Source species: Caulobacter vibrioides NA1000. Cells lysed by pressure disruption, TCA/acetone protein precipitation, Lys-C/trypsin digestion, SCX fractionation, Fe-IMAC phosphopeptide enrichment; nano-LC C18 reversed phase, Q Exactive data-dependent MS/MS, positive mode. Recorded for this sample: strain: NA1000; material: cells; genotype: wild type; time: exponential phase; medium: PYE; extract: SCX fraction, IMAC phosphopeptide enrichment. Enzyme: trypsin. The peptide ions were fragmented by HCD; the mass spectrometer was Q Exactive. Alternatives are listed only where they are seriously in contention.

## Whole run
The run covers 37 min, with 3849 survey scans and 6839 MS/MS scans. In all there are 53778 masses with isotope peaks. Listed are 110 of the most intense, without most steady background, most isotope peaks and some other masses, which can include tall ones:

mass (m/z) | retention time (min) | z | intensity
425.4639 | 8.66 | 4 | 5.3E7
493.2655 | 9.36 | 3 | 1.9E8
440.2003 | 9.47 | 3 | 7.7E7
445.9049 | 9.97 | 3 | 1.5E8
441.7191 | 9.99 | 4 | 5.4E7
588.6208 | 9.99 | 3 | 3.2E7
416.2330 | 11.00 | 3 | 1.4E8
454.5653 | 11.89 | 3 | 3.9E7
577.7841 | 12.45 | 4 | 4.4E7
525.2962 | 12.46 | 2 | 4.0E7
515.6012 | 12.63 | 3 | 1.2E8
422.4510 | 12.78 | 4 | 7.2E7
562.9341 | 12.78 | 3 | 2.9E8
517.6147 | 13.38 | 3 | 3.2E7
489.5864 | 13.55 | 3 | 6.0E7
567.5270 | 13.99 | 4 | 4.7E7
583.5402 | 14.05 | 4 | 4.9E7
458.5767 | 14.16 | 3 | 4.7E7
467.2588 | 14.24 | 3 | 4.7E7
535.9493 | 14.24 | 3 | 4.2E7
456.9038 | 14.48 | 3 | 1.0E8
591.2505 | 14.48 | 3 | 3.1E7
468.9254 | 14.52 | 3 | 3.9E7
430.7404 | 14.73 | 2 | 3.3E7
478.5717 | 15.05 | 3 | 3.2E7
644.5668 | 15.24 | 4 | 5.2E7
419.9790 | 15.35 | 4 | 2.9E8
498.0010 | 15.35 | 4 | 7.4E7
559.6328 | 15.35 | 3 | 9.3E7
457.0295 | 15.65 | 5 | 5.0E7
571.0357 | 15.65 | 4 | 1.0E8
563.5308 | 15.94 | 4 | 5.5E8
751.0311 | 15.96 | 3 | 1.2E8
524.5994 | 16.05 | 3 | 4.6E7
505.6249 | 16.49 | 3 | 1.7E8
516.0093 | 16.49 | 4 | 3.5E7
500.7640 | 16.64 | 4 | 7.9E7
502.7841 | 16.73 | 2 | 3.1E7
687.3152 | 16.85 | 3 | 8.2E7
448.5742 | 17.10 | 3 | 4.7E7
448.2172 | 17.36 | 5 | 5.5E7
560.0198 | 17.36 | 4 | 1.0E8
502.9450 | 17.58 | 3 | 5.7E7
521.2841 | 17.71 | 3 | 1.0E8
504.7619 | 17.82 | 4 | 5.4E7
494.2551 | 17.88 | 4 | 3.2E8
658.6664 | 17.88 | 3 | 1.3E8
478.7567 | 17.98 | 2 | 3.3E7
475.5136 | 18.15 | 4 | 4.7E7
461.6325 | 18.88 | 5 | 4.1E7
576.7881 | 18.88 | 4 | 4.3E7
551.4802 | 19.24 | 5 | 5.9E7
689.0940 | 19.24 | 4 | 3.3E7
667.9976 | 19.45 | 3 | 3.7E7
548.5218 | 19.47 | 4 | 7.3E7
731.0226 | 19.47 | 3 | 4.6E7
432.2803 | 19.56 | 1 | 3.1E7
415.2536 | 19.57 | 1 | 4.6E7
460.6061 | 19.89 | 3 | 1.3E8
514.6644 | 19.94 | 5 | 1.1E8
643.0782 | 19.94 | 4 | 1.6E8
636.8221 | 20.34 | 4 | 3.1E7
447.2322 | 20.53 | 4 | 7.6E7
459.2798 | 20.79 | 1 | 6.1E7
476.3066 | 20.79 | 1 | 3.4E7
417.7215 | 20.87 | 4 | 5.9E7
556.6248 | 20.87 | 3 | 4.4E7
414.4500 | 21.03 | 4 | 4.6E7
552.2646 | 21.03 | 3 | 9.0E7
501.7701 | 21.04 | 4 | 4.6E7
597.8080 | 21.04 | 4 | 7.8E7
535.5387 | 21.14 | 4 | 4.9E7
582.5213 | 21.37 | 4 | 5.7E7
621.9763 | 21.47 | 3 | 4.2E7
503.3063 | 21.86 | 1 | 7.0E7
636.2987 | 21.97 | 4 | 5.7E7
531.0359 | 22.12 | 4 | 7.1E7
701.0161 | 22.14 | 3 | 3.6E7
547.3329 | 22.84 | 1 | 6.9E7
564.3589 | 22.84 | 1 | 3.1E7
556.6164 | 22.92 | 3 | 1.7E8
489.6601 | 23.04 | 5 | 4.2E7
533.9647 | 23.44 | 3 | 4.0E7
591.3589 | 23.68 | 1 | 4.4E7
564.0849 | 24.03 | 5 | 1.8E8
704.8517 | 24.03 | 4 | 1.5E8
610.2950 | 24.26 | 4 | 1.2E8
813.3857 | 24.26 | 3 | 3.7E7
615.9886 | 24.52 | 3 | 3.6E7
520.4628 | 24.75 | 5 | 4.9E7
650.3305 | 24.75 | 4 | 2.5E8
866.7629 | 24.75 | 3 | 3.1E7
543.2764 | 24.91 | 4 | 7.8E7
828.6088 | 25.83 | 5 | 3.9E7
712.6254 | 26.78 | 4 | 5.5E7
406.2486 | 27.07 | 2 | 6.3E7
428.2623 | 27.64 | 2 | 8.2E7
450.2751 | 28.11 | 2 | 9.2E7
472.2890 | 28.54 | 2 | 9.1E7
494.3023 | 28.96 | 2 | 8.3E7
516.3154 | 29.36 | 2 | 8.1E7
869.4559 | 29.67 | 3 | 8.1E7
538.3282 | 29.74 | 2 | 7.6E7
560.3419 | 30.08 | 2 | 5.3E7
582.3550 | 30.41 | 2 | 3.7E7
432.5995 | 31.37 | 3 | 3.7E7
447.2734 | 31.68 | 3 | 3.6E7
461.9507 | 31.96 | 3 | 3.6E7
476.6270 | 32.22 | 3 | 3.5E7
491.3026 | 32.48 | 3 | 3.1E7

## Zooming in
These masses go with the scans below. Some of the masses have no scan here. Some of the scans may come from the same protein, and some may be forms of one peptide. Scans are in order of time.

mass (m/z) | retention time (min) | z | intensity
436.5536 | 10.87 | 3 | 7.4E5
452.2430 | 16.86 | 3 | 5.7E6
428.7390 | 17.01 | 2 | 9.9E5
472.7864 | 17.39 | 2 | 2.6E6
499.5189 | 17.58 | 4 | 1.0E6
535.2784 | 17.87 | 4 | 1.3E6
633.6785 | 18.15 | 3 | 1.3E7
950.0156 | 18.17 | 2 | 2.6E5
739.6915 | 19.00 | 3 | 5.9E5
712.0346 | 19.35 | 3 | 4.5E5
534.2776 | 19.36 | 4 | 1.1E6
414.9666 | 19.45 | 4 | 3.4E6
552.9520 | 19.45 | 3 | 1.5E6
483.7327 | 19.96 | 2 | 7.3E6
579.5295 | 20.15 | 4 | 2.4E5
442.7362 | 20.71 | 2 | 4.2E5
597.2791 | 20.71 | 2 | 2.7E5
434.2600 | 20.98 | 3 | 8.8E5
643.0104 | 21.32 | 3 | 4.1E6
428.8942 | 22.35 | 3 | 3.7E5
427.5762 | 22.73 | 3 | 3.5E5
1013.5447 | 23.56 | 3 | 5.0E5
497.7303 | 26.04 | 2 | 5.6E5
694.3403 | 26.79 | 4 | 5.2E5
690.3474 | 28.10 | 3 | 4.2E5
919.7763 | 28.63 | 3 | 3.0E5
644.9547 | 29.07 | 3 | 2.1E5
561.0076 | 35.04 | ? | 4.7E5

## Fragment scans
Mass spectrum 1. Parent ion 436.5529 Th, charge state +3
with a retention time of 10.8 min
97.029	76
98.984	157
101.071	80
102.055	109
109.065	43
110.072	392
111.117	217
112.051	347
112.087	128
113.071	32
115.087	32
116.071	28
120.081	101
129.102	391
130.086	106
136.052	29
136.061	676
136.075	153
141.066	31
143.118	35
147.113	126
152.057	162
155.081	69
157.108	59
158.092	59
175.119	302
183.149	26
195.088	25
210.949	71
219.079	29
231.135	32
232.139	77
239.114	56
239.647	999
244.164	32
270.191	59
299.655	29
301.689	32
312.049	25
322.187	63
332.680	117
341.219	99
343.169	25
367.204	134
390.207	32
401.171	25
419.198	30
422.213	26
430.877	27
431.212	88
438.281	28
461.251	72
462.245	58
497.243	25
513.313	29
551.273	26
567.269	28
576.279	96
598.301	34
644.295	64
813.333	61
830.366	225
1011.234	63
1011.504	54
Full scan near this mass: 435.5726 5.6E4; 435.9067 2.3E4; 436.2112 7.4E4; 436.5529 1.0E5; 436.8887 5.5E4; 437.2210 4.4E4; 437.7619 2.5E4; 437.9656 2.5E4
Assigned peaks: y1 = 175.119, y3^2 = 239.647, y5^2 = 332.680, y9^2 = 576.279, b5 = 644.295, b7 = 830.366, b9^2 = 567.269, y1-H2O = 157.108, y1-NH3 = 158.092, y3-NH3^2 = 231.135, b4-H2O = 497.243, b7-NH3 = 813.333, precursor-NH3^3 = 430.877, Q immonium = 101.071, E immonium = 102.055, R-NH3 immonium = 112.087, F immonium = 120.081
Suggested sequence: REQTEADFRR
Certainty: 40%
Other contenders: anything else (confidence 60%)

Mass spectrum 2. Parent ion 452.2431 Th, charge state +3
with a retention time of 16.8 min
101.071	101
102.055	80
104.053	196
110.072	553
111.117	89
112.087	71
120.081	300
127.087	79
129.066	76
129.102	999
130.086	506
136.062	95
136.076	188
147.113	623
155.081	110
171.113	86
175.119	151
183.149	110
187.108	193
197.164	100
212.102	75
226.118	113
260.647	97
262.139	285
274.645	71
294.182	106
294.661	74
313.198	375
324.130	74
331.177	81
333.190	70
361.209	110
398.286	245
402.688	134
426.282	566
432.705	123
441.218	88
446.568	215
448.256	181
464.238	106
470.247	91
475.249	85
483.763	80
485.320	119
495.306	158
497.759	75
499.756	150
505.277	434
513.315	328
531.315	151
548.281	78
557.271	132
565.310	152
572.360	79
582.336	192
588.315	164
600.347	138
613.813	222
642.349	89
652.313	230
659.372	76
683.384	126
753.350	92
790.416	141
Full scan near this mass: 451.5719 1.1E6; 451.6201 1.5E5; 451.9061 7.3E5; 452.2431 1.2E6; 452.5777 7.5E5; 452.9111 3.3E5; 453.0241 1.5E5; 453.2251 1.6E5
Assigned peaks: y1 = 147.113, y2 = 262.139, y3 = 361.209, y5 = 531.315, y6 = 659.372, y7 = 790.416, y8^2 = 464.238, y9^2 = 499.756, y10^2 = 557.271, y11^2 = 613.813, b5 = 565.310, b8^2 = 441.218, b9^2 = 497.759, y1-H2O = 129.102, y1-NH3 = 130.086, y6-NH3 = 642.349, b5-NH3 = 548.281, b5-NH3^2 = 274.645, b8-NH3^2 = 432.705, precursor-NH3^3 = 446.568, internal-DAH = 324.130, Q immonium = 101.071, M immonium = 104.053, H immonium = 110.072
Suggested sequence: KLDAHMQGLVDK
Certainty: 99%

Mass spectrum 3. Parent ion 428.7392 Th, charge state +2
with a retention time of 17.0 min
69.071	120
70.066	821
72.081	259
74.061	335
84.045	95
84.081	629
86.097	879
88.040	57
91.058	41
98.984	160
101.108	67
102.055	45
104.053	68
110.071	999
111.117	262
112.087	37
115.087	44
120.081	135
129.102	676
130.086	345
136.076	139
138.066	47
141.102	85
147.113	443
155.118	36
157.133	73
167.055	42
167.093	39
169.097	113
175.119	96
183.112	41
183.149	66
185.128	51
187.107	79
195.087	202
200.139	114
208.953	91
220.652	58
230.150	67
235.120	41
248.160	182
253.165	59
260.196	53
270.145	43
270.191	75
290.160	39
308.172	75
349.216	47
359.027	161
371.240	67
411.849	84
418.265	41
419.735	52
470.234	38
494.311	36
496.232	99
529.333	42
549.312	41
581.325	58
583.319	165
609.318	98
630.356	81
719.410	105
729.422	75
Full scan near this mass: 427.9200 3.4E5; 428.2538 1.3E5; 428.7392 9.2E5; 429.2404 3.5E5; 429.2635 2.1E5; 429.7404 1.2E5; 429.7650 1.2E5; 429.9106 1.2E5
Assigned peaks: y1 = 147.113, y2 = 248.160, y4 = 418.265, y7 = 719.410, b2 = 195.087, b3 = 308.172, b5 = 496.232, b6 = 609.318, y1-H2O = 129.102, y1-NH3 = 130.086, y2-H2O = 230.150, b3-H2O = 290.160, a2 = 167.093, a6 = 581.325, precursor-H2O^2 = 419.735, T immonium = 74.061, K-NH3 immonium = 84.081, L/I immonium = 86.097, K immonium = 101.108, M immonium = 104.053, H immonium = 110.071
Suggested sequence: HGIMGLTK
Certainty: 99%

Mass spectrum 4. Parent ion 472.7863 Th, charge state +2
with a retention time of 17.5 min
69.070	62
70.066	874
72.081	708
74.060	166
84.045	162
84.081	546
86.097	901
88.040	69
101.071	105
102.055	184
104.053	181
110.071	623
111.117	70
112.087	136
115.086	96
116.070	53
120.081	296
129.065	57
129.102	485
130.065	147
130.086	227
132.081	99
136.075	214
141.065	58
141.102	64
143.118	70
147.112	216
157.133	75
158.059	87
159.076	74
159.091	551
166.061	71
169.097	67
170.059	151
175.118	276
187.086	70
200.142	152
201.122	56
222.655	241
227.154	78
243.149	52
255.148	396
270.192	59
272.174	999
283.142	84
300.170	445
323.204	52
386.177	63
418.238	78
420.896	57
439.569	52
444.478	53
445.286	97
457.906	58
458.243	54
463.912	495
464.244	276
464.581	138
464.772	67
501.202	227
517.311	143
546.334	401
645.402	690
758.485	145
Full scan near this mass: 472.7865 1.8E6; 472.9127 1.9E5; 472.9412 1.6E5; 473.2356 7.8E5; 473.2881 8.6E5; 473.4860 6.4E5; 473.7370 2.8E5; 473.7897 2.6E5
Assigned peaks: y1 = 147.112, y4 = 445.286, y5 = 546.334, y6 = 645.402, y6^2 = 323.204, y7 = 758.485, b2 = 300.170, y1-H2O = 129.102, y1-NH3 = 130.086, a2 = 272.174, V immonium = 72.081, T immonium = 74.060, K-NH3 immonium = 84.081, L/I immonium = 86.097, R-NH3 immonium = 112.087, W immonium = 159.091
Suggested sequence: WLVTAARK
Certainty: 99%

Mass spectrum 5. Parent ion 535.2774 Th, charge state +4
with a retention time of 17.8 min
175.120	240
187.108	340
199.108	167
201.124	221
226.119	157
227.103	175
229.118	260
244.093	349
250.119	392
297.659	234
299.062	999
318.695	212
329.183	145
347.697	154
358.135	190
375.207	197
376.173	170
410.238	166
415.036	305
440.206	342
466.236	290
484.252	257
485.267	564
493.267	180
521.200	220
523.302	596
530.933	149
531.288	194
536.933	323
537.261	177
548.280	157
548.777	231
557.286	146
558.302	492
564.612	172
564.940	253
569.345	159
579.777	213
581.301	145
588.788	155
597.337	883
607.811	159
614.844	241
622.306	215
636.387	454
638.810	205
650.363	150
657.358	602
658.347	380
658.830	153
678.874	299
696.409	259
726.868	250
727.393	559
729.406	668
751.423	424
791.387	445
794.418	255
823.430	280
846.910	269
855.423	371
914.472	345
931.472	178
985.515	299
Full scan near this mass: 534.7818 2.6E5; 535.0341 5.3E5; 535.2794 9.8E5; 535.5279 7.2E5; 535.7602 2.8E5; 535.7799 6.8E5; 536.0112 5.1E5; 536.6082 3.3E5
Assigned peaks: none made
Suggested sequence: no peptide assigned

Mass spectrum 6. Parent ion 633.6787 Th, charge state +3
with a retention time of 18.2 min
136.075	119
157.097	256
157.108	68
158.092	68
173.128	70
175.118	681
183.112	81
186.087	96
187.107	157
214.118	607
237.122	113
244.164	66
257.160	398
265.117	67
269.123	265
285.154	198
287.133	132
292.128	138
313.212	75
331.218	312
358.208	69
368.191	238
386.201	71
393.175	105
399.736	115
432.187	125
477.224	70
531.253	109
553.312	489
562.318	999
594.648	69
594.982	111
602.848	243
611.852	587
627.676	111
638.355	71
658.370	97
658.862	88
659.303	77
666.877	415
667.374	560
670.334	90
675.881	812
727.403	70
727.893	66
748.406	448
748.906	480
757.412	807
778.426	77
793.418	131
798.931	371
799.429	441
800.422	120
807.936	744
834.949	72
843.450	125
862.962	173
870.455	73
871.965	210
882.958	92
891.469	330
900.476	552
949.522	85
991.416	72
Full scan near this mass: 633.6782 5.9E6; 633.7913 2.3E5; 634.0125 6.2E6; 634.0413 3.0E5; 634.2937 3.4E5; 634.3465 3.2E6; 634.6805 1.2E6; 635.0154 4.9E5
Assigned peaks: y1 = 175.118, y2 = 331.218, y6^2 = 399.736, y9^2 = 562.318, y10^2 = 611.852, y11^2 = 675.881, y12^2 = 757.412, y13^2 = 807.936, y14^2 = 843.450, y15^2 = 871.965, y16^2 = 900.476, b2 = 157.097, b3 = 214.118, b4 = 285.154, b5 = 386.201, b16^2 = 862.962, y1-H2O = 157.108, y1-NH3 = 158.092, y9-H2O^2 = 553.312, y10-H2O^2 = 602.848, y11-H2O^2 = 666.877, y11-NH3^2 = 667.374, y12-H2O^2 = 748.406, y12-NH3^2 = 748.906, y13-H2O^2 = 798.931, y13-NH3^2 = 799.429, y14-NH3^2 = 834.949, y16-H2O^2 = 891.469, b5-H2O = 368.191, b6-H2O = 531.253, a4 = 257.160, a5 = 358.208, precursor-H2O^3 = 627.676, internal-GGA = 186.087, internal-TY-CO = 237.122, internal-TY = 265.117, internal-GGAT = 287.133, internal-YQ = 292.128, internal-TYQ = 393.175, Y immonium = 136.075
Suggested sequence: VGGATYQVPVEVRPDRR
Certainty: 99%

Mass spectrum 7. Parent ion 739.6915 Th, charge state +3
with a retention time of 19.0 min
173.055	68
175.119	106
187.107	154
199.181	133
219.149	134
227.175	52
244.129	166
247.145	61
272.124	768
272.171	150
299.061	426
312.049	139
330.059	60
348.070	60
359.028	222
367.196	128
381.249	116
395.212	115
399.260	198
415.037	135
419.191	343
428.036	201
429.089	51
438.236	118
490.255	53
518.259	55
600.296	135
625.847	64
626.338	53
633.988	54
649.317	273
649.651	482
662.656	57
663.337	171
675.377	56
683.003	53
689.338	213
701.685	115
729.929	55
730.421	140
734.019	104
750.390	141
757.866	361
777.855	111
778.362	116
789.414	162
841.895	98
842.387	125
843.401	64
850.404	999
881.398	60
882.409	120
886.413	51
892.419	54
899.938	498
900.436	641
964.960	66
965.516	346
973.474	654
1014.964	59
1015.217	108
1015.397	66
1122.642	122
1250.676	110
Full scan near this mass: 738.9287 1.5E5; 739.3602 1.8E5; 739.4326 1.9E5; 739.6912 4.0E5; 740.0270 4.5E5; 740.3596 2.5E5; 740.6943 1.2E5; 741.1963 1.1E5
Assigned peaks: y3 = 367.196, y4 = 438.236, y6 = 663.337, y12^2 = 689.338, y13^2 = 757.866, y15^2 = 850.404, y16^2 = 899.938, y17^2 = 973.474, y17^3 = 649.317, b2 = 173.055, b3 = 272.124, b4 = 419.191, b5 = 518.259, b14^2 = 777.855, y15-NH3^2 = 841.895, y17-NH3^2 = 964.960, a3 = 244.129, precursor-NH3^3 = 734.019, internal-VF-CO = 219.149, internal-VF = 247.145, y17^3 13C = 649.651, b14^2 13C = 778.362, y16^2 13C = 900.436
Suggested sequence: DGVFVGQHGSWNRNPQAGYK
Certainty: 90%

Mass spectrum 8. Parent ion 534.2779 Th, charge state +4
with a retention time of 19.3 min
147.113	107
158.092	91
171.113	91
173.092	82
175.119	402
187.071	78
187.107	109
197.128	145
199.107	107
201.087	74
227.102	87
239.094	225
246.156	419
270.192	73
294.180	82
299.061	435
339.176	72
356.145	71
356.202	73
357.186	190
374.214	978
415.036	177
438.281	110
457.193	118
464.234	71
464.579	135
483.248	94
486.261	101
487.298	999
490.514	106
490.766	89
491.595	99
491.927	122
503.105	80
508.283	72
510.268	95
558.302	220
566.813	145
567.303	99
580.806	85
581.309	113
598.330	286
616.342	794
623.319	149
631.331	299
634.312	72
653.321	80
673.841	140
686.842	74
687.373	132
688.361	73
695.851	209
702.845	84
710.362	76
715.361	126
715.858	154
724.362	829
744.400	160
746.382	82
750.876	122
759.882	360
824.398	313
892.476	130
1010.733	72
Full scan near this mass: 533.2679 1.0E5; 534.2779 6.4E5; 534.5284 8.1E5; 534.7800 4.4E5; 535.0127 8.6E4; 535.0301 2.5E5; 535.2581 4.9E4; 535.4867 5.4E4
Assigned peaks: y1 = 175.119, y2 = 246.156, y3 = 374.214, y4 = 487.298, y5 = 616.342, y6 = 687.373, y7 = 744.400, b2 = 199.107, b4 = 457.193, b9^2 = 510.268, b10^2 = 566.813, b11^2 = 631.331, b12^2 = 695.851, b12^3 = 464.234, b13^2 = 724.362, b13^3 = 483.248, b14^2 = 759.882, b15^2 = 824.398, y1-NH3 = 158.092, y3-H2O = 356.202, y3-NH3 = 357.186, y5-H2O = 598.330, b10-NH3^2 = 558.302, b12-H2O^2 = 686.842, b13-H2O^2 = 715.361, b14-H2O^2 = 750.876, a2 = 171.113, internal-AE-CO = 173.092, internal-EG = 187.071, internal-AE = 201.087, internal-PE = 227.102, internal-RL = 270.192, internal-PEE = 356.145, b13-H2O^2 13C = 715.858
Suggested sequence: TPEEVHRLGLEEGAEIQAR
Certainty: 99%

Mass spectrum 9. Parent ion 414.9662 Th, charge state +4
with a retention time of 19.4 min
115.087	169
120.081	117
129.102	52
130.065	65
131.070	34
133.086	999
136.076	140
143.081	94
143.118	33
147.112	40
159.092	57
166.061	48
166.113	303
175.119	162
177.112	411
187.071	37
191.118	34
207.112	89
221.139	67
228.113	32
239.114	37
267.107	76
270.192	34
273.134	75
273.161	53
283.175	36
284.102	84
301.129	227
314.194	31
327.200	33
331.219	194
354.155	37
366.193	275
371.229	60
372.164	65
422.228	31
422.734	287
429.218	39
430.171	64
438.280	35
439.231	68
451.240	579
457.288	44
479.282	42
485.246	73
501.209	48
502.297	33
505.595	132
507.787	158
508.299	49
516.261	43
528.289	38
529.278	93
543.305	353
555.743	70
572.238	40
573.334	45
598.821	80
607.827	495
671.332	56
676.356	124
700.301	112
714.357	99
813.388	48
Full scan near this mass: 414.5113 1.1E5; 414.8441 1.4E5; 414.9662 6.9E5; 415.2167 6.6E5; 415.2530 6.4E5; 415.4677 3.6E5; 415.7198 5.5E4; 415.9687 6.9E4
Assigned peaks: y1 = 175.119, y2 = 331.219, y2^2 = 166.113, y4^2 = 273.161, y6^2 = 366.193, y7^2 = 422.734, y9^2 = 507.787, y10^2 = 543.305, y11^2 = 607.827, y12^2 = 676.356, y12^3 = 451.240, y13^3 = 505.595, y14^3 = 529.278, b2 = 143.081, b7 = 700.301, b8 = 813.388, y2-NH3 = 314.194, y3-NH3 = 429.218, y4-NH3 = 528.289, y6-NH3 = 714.357, y11-H2O^2 = 598.821, a2 = 115.087, internal-GE = 187.071, internal-HE-CO = 239.114, internal-HE = 267.107, internal-YH-CO = 273.134, internal-YH = 301.129, internal-AYH = 372.164, internal-YHE = 430.171, internal-AYHE = 501.209, Y immonium = 136.076
Suggested sequence: AAYHEAGLLGEVDRR
Certainty: 99%

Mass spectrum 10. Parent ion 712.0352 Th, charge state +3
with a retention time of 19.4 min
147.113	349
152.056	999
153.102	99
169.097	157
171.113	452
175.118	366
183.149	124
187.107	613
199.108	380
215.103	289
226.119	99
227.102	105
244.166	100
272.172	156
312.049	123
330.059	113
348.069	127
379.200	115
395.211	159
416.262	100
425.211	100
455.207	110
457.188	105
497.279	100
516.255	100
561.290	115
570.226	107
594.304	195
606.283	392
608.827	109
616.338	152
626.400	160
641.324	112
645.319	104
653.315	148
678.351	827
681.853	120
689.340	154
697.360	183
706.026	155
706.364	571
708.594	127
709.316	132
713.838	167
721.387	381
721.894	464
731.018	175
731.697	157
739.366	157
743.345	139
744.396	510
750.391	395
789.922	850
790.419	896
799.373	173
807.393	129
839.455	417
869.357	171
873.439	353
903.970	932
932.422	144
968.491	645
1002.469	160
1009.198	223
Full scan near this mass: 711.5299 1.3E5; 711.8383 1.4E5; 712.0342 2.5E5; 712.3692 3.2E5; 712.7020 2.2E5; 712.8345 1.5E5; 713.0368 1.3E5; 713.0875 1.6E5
The same neutral mass as scan 8, in a different charge state and at about the same time. Shared peaks include that scan's b2, b4, y1, y5 and y7.
Assigned peaks: y1 = 175.118, y5 = 616.338, y7 = 744.396, y8 = 873.439, y9 = 1002.469, y13^2 = 721.387, y14^2 = 789.922, y15^2 = 839.455, y16^2 = 903.970, y17^2 = 968.491, y18^3 = 678.351, b2 = 199.108, b4 = 457.188, b7^2 = 425.211, a2 = 171.113, precursor-H2O^3 = 706.026, precursor-NH3^3 = 706.364, y13^2 13C = 721.894, y14^2 13C = 790.419
Suggested sequence: TPEEVHRLGLEEGAEIQAR
Certainty: 99%

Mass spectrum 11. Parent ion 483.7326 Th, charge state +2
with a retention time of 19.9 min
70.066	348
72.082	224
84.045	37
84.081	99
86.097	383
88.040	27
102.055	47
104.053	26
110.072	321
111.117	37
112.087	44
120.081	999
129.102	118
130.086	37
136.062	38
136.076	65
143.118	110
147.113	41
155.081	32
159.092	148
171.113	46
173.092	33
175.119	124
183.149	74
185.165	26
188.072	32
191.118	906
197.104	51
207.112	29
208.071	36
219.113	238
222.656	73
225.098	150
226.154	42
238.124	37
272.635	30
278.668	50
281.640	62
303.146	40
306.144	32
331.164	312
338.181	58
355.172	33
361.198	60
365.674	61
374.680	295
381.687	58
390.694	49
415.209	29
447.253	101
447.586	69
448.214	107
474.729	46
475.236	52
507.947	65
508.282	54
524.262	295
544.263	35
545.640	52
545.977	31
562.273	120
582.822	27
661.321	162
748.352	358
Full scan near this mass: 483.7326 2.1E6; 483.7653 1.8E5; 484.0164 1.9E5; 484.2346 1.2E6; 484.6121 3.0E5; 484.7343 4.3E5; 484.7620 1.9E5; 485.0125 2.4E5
Assigned peaks: y2 = 361.198, y3 = 524.262, y4 = 661.321, y4^2 = 331.164, y5 = 748.352, y5^2 = 374.680, y6^2 = 448.214, b2 = 219.113, b3 = 306.144, b6^2 = 381.687, y5-H2O^2 = 365.674, a2 = 191.118, precursor-H2O^2 = 474.729, internal-SH-CO = 197.104, internal-SH = 225.098, internal-SHYR = 544.263, H immonium = 110.072, R-NH3 immonium = 112.087, F immonium = 120.081, Y immonium = 136.076, W immonium = 159.092, precursor-H2O^2 13C = 475.236
Suggested sequence: AFSHYRW
Certainty: 99%

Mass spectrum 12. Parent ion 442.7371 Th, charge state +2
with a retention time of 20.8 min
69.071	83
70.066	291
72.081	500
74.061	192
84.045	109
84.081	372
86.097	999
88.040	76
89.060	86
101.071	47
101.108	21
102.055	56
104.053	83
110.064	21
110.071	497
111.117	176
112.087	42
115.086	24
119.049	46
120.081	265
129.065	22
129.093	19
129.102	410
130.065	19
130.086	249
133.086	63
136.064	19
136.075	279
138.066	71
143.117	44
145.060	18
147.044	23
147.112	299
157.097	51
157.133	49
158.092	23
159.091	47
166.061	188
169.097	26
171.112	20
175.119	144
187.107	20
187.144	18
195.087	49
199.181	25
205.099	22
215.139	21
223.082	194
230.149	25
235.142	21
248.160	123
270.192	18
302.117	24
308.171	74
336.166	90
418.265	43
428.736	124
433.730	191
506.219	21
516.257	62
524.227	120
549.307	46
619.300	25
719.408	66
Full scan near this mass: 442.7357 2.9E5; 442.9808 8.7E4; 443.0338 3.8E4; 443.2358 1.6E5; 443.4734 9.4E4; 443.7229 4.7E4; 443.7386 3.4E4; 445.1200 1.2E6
Compared with scan 3, this peptide measures about 28.00 Da heavier. Recurring here: scan 3's y1, y2, y4 and y7. Shifted by that mass: that scan's b2 to 223.082, b3 to 336.166, b5 to 524.227.
Assigned peaks: y1 = 147.112, y2 = 248.160, y4 = 418.265, y5 = 549.307, y7 = 719.408, b1 = 166.061, b2 = 223.082, b3 = 336.166, b5 = 524.227, y1-H2O = 129.102, y1-NH3 = 130.086, y2-H2O = 230.149, b5-H2O = 506.219, b6-H2O = 619.300, a1 = 138.066, a2 = 195.087, a3 = 308.171, precursor-H2O^2 = 433.730, internal-GI-CO = 143.117, internal-GI = 171.112, internal-LT-CO = 187.144, internal-LT = 215.139, T immonium = 74.061, K-NH3 immonium = 84.081, L/I immonium = 86.097, K immonium = 101.108, M immonium = 104.053, H immonium = 110.071
Suggested sequence: (fo)-HGIMGLTK
Certainty: 90%

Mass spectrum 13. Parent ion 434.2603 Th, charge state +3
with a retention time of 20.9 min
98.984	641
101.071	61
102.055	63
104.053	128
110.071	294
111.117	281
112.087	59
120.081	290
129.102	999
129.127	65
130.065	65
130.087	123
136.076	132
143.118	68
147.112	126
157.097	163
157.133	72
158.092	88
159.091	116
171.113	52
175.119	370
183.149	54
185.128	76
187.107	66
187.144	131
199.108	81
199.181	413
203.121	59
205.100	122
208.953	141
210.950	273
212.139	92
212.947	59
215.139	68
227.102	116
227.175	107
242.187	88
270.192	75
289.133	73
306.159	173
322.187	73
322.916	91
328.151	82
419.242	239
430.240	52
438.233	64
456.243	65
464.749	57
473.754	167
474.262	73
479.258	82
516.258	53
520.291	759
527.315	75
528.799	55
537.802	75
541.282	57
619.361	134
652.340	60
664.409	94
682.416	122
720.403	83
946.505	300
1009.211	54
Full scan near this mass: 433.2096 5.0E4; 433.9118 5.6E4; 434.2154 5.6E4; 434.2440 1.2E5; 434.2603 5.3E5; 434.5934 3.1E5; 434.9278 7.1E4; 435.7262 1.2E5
Assigned peaks: y1 = 175.119, y2 = 306.159, y3 = 419.242, y4 = 520.291, y5 = 619.361, y6 = 720.403, y8 = 946.505, y8^2 = 473.754, y9^2 = 537.802, b2 = 227.175, b6 = 682.416, y1-NH3 = 158.092, y2-NH3 = 289.133, y8-H2O^2 = 464.749, y9-H2O^2 = 528.799, b6-H2O = 664.409, a2 = 199.181, internal-PET = 328.151, internal-KPET = 456.243, E immonium = 102.055, M immonium = 104.053, R-NH3 immonium = 112.087
Suggested sequence: ILKPETVTLMR
Certainty: 99%

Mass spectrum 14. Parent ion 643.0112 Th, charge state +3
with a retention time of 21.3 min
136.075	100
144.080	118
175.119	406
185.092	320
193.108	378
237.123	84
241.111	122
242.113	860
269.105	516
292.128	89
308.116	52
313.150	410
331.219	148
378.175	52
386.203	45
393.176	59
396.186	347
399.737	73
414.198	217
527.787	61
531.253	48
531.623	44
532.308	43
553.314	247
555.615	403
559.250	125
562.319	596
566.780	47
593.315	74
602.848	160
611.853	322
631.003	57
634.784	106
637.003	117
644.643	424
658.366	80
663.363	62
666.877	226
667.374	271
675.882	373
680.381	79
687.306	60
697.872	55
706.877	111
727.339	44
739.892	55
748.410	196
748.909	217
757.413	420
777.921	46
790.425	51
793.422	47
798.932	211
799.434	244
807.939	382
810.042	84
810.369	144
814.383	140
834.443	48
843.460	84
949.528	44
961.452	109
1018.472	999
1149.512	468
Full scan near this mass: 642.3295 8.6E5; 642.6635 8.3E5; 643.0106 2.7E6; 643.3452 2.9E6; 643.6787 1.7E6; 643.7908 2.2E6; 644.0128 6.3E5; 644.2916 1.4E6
Against scan 6, this peptide measures about 28.00 Da heavier. The peaks in common include that scan's y2, y6^2, y9^2, y10^2, y11^2, y12^2, y13^2 and y14^2. Shifted by that mass: that scan's b2 to 185.092, b3 to 242.113, b4 to 313.150, b5 to 414.198.
Assigned peaks: y1 = 175.119, y2 = 331.219, y6^2 = 399.737, y9^2 = 562.319, y10^2 = 611.853, y11^2 = 675.882, y12^2 = 757.413, y13^2 = 807.939, y14^2 = 843.460, b2 = 185.092, b3 = 242.113, b4 = 313.150, b5 = 414.198, y9-H2O^2 = 553.314, y10-H2O^2 = 602.848, y11-H2O^2 = 666.877, y11-NH3^2 = 667.374, y12-H2O^2 = 748.410, y13-H2O^2 = 798.932, y14-H2O^2 = 834.443, b5-H2O = 396.186, b6-H2O = 559.250, b7-H2O = 687.306, a5 = 386.203, precursor-H2O^3 = 637.003, internal-YQ = 292.128, internal-TYQ = 393.176, Y immonium = 136.075, y12-H2O^2 13C = 748.909, y13-H2O^2 13C = 799.434
Suggested sequence: (fo)-VGGATYQVPVEVRPDRR
Certainty: 90%

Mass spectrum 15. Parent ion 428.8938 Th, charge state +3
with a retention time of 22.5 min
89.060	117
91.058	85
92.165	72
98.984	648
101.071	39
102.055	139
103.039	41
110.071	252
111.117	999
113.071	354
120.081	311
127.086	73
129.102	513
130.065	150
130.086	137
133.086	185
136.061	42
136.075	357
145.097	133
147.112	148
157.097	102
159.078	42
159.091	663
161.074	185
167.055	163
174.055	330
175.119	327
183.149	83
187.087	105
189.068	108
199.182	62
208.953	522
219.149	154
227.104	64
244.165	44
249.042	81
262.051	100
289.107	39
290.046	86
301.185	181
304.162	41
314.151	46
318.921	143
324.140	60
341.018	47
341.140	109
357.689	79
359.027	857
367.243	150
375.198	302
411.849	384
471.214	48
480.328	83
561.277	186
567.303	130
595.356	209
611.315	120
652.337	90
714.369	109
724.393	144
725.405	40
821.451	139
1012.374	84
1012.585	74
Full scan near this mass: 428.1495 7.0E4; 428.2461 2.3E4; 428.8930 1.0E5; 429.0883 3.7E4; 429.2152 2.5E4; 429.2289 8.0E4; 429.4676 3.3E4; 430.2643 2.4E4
Assigned peaks: y1 = 175.119, y2 = 304.162, y3 = 375.198, y4 = 561.277, b3 = 367.243, b4 = 480.328, b5 = 595.356, b6 = 724.393, E immonium = 102.055, W immonium = 159.091
Suggested sequence: RPILDEWAER
Certainty: 99%

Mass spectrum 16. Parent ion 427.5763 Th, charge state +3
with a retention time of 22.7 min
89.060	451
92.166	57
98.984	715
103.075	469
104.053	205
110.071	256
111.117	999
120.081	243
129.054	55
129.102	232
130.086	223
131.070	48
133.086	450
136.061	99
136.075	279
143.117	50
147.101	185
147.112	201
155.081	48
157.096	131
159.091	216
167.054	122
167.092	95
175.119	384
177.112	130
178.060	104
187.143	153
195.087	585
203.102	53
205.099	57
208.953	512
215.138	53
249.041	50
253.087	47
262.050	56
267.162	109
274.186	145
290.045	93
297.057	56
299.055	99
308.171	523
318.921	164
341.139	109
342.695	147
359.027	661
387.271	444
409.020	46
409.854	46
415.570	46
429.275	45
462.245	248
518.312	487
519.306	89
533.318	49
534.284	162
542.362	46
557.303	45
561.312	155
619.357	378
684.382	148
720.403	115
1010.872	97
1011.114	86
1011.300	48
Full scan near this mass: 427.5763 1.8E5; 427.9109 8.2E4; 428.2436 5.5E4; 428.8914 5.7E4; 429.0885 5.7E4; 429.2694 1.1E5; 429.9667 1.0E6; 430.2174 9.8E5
Assigned peaks: y1 = 175.119, y2 = 274.186, y3 = 387.271, y4 = 518.312, y5 = 619.357, y6 = 720.403, b2 = 195.087, b3 = 308.171, b5 = 462.245, b6 = 561.312, a2 = 167.092, a6 = 533.318, M immonium = 104.053, H immonium = 110.071
Suggested sequence: GHLPGVTTMLVR
Certainty: 99%

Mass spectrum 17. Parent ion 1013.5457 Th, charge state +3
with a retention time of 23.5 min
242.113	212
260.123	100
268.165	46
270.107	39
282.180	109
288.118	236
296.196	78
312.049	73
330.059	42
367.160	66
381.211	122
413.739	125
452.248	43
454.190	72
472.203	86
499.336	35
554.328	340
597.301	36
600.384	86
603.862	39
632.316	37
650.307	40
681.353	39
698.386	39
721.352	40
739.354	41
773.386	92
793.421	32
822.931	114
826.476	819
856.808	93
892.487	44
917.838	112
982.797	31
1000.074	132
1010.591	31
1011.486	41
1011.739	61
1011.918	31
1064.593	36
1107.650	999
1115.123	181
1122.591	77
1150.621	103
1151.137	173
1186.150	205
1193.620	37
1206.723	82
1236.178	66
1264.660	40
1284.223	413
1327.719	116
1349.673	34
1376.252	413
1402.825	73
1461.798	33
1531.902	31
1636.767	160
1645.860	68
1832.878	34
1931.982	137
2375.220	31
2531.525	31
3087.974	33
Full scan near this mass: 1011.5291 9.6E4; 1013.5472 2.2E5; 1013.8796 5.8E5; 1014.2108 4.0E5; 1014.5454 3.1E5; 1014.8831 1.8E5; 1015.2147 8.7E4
Assigned peaks: y4 = 499.336, y5 = 600.384, y7 = 826.476, y7^2 = 413.739, y9 = 1010.591, y10 = 1107.650, y10^2 = 554.328, y11 = 1206.723, y11^2 = 603.862, y13 = 1402.825, y14 = 1531.902, y18^2 = 1000.074, y19^2 = 1064.593, y20^2 = 1115.123, y21^2 = 1150.621, y22^2 = 1186.150, y24^2 = 1284.223, y25^2 = 1327.719, y26^2 = 1376.252, y26^3 = 917.838, b3 = 288.118, b5 = 472.203, b8 = 739.354, b16 = 1636.767, b18 = 1832.878, b19 = 1931.982, b3-H2O = 270.107, b4-H2O = 367.160, b5-H2O = 454.190, b7-H2O = 650.307, b8-H2O = 721.352, a3 = 260.123, internal-PVA = 268.165, internal-PAI = 282.180, internal-PVV = 296.196, internal-PSPV = 381.211, internal-PSPVA = 452.248, internal-PVRDE = 597.301
Suggested sequence: (fo)-TGTPSPVAATEPVRDEPVVPAIPETPVRK
Certainty: 85%
Other contenders: anything else (confidence 15%)

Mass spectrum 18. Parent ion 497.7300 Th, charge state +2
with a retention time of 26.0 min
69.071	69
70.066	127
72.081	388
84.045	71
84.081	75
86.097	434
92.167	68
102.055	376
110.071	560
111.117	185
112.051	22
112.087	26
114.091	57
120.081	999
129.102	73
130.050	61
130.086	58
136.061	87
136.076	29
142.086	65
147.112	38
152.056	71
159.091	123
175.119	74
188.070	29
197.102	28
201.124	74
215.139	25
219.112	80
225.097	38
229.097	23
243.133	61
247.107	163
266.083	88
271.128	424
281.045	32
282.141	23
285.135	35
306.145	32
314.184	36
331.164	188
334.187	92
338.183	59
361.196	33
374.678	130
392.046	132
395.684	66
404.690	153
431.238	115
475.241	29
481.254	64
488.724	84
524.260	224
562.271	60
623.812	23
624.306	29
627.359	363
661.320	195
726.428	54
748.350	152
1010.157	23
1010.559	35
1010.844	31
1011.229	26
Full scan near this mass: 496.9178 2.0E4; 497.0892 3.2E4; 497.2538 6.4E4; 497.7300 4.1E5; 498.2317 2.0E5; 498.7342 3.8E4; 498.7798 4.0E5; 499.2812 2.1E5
Against scan 11, this peptide measures about 27.99 Da heavier. Recurring here: scan 11's y2, y3, y4, y4^2, y5 and y5^2. Moved by the same mass, divided by the ion's charge: that scan's b2 to 247.107, b6^2 to 395.684.
Assigned peaks: y2 = 361.196, y3 = 524.260, y4 = 661.320, y4^2 = 331.164, y5 = 748.350, y5^2 = 374.678, b2 = 247.107, b6^2 = 395.684, b2-H2O = 229.097, a2 = 219.112, a3 = 306.145, precursor-H2O^2 = 488.724, internal-SH-CO = 197.102, internal-SH = 225.097, H immonium = 110.071, R-NH3 immonium = 112.087, F immonium = 120.081, Y immonium = 136.076, W immonium = 159.091
Suggested sequence: (fo)-AFSHYRW
Certainty: 60%
Other contenders: anything else (confidence 40%)

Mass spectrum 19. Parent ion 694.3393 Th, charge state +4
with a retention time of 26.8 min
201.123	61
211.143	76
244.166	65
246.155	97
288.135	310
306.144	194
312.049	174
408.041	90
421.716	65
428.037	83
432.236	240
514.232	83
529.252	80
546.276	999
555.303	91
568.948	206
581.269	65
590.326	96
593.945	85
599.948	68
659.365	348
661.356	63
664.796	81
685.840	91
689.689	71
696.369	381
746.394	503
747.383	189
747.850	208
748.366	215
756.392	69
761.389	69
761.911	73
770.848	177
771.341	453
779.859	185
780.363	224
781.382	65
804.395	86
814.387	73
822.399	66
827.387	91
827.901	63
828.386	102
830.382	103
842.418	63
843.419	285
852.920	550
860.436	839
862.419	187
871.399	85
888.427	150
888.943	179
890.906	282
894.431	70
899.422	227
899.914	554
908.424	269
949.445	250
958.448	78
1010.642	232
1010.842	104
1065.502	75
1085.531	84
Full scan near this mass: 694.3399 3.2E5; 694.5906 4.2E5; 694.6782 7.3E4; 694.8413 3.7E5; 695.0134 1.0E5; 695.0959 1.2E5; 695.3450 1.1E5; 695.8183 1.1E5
Assigned peaks: y2 = 246.155, y3 = 432.236, y4 = 546.276, y5 = 659.365, y6 = 746.394, y7 = 860.436, b13^2 = 779.859, b16^2 = 908.424, y4-NH3 = 529.252, y7-H2O = 842.418, y7-NH3 = 843.419, y7-H2O^2 = 421.716, b13-H2O^2 = 770.848, b13-NH3^2 = 771.341, b14-H2O^2 = 827.387, b15-NH3^2 = 871.399, b16-H2O^2 = 899.422, b16-NH3^2 = 899.914, b17-NH3^2 = 949.445, internal-LS = 201.123, b13^2 13C = 780.363
Suggested sequence: QAFQDDQFRHAVDLSGVNSINWAR
Certainty: 90%

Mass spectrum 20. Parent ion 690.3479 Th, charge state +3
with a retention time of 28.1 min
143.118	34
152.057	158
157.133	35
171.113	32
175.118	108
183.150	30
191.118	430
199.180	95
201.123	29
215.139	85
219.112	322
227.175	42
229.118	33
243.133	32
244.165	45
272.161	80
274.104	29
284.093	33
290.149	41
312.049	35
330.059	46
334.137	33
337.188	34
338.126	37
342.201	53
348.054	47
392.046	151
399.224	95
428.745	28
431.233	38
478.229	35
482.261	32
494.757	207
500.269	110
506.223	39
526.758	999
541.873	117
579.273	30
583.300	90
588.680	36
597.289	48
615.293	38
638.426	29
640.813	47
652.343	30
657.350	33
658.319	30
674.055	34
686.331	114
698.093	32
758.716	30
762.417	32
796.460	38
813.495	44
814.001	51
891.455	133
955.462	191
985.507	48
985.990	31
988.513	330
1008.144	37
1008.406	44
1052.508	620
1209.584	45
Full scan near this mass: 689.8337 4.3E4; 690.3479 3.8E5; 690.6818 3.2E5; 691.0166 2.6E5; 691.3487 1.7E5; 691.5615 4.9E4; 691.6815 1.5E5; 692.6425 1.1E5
Assigned peaks: y1 = 175.118, y4 = 579.273, y8 = 955.462, y8^2 = 478.229, y9 = 1052.508, y9^2 = 526.758, y10^2 = 583.300, y11^2 = 640.813, b2 = 219.112, b3 = 290.149, b5 = 506.223, y8-CH4SO = 891.455, y9-CH4SO = 988.513, y9-CH4SO^2 = 494.757, b7-H2O = 658.319, a2 = 191.118, internal-GL-CO = 143.118, internal-GL = 171.113, internal-LL-CO = 199.180, internal-LD-CO = 201.123, internal-LL = 227.175, internal-LD = 229.118, internal-TGL = 272.161, internal-DTG = 274.104, internal-FAD = 334.137, internal-PPAA = 337.188, internal-LLD = 342.201, internal-GLLD = 399.224
Suggested sequence: AFADTGLLDIPPAAHAWM(ox)R
Certainty: 98%

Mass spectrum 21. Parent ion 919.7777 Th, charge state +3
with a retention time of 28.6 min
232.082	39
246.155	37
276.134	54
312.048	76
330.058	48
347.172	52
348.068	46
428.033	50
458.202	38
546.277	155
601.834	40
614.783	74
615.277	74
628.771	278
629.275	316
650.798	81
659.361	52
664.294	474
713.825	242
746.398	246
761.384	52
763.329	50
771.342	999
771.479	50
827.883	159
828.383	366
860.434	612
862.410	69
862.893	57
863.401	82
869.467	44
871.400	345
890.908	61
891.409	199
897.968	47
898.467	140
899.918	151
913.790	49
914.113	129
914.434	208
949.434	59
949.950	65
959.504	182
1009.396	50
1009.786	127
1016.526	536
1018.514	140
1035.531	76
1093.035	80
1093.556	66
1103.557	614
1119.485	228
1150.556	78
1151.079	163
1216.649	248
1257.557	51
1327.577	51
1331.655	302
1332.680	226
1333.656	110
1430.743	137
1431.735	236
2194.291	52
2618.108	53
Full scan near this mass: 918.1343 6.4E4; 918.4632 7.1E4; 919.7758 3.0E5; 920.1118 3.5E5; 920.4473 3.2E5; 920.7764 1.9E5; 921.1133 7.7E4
Against scan 19, the neutral mass is about 17.02 Da lighter. Shared peaks include scan 19's y2, y4, y5, y6 and y7. Shifted by that mass, divided by the ion's charge: scan 19's b13^2 to 771.342, b16^2 to 899.918.
Assigned peaks: y2 = 246.155, y4 = 546.277, y5 = 659.361, y6 = 746.398, y7 = 860.434, y8 = 959.504, y9 = 1016.526, y10 = 1103.557, y11 = 1216.649, y12 = 1331.655, y13 = 1430.743, y16^2 = 897.968, y18^2 = 1035.531, y19^2 = 1093.035, y20^2 = 1150.556, b4 = 458.202, b9 = 1119.485, b10^2 = 628.771, b11 = 1327.577, b11^2 = 664.294, b12^2 = 713.825, b13^2 = 771.342, b14^2 = 827.883, b15^2 = 871.400, b16^2 = 899.918, b17^2 = 949.434, b15-NH3^2 = 862.893, b16-H2O^2 = 890.908, internal-FQ = 276.134, internal-AFQ = 347.172, b10^2 13C = 629.275, b15-NH3^2 13C = 863.401, y13 13C = 1431.735
Suggested sequence: (pyro)-QAFQDDQFRHAVDLSGVNSINWAR
Certainty: 99%

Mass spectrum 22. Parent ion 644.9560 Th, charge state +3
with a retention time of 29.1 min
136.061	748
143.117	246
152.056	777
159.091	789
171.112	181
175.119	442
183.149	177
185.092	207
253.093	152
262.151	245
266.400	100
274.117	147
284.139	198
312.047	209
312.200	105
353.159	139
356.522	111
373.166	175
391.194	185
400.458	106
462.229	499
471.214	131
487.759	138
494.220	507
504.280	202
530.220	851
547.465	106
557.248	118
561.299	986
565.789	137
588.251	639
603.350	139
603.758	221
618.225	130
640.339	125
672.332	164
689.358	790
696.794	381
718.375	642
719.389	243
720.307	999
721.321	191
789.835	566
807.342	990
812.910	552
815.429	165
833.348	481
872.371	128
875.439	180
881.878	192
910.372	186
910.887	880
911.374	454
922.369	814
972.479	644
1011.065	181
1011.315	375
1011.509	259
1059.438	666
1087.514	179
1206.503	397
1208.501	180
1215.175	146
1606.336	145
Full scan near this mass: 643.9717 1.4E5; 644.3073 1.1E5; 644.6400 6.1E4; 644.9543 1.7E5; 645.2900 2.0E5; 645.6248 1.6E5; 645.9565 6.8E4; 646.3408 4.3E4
Assigned peaks: y1 = 175.119, y4 = 494.220, y6 = 720.307, y7 = 807.342, y8 = 922.369, y9 = 1059.438, y9^2 = 530.220, y10 = 1206.503, y10^2 = 603.758, y11^2 = 696.794, y12^2 = 789.835, y13^2 = 833.348, y14^2 = 881.878, y14^3 = 588.251, y15^2 = 910.372, b2 = 171.112, a2 = 143.117, internal-WFH = 471.214, internal-PSWW = 557.248, W immonium = 159.091
Suggested sequence: LGPSWWFHDSPEGMMR
Certainty: 99%

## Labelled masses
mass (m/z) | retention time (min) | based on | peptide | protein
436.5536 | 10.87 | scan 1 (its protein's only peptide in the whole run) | REQTEADFRR (only a guess) | Octaprenyl diphosphate synthase (A0A0H3C986), if the peptide is right (rests on one peptide)
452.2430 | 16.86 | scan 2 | KLDAHMQGLVDK | Beta-lactamase family protein (A0A0H3C9X4)
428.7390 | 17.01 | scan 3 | HGIMGLTK | D-xylose 1-dehydrogenase (A0A0H3CDF4)
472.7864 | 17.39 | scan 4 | WLVTAARK | rpsG
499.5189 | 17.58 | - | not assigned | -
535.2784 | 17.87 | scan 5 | not assigned | -
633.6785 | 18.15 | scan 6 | VGGATYQVPVEVRPDRR | rpsG
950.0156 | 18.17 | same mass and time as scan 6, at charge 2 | VGGATYQVPVEVRPDRR | rpsG
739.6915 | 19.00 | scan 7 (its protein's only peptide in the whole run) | DGVFVGQHGSWNRNPQAGYK | L-sorbosone dehydrogenase (A0A0H3C4N5) (rests on one peptide)
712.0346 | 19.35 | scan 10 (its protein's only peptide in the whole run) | TPEEVHRLGLEEGAEIQAR | DUF885 domain-containing protein (A0A0H3CAV8) (rests on one peptide)
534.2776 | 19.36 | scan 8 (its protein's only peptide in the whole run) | TPEEVHRLGLEEGAEIQAR | DUF885 domain-containing protein (A0A0H3CAV8) (rests on one peptide)
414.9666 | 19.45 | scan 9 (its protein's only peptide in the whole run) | AAYHEAGLLGEVDRR | dusA (rests on one peptide)
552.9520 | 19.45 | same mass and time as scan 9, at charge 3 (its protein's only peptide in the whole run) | AAYHEAGLLGEVDRR | dusA (rests on one peptide)
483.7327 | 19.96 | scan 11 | AFSHYRW | rpsG
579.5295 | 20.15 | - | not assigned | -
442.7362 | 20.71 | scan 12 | (fo)-HGIMGLTK | D-xylose 1-dehydrogenase (A0A0H3CDF4)
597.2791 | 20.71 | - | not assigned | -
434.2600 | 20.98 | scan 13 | ILKPETVTLMR | Beta-lactamase family protein (A0A0H3C9X4)
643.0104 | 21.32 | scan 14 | (fo)-VGGATYQVPVEVRPDRR | rpsG
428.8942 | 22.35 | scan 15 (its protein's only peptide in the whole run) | RPILDEWAER | Acetylglutamate kinase (A0A0H3CCM0) (rests on one peptide)
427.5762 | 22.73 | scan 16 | GHLPGVTTMLVR | Beta-lactamase family protein (A0A0H3C9X4)
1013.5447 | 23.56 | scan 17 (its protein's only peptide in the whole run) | (fo)-TGTPSPVAATEPVRDEPVVPAIPETPVRK | nuoD (rests on one peptide)
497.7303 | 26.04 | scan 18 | (fo)-AFSHYRW (uncertain) | rpsG, if the peptide is right
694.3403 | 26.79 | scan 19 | QAFQDDQFRHAVDLSGVNSINWAR | Threonine synthase (A0A0H3CCG0)
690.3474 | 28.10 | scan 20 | AFADTGLLDIPPAAHAWM(ox)R | Threonine synthase (A0A0H3CCG0)
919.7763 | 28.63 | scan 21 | (pyro)-QAFQDDQFRHAVDLSGVNSINWAR | Threonine synthase (A0A0H3CCG0)
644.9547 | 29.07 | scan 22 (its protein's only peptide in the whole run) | LGPSWWFHDSPEGMMR | uxaC (rests on one peptide)
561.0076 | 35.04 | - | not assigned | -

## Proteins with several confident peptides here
- Scans 2, 13 and 16: 3 peptides of Beta-lactamase family protein (CCNA_01639, A0A0H3C9X4). These scans cover residues 49-72 and 326-336 of its 436 residues.
- Scans 4, 6, 11 and 14: 3 peptides of Small ribosomal subunit protein uS7 (rpsG, B8H415). These scans cover residues 81-97, 104-111 and 151-157 of its 157 residues. Scan 18 may belong here too.
- Scans 19, 20 and 21: 2 peptides of Threonine synthase (CCNA_03510, A0A0H3CCG0). These scans cover residues 203-226 and 337-355 of its 465 residues.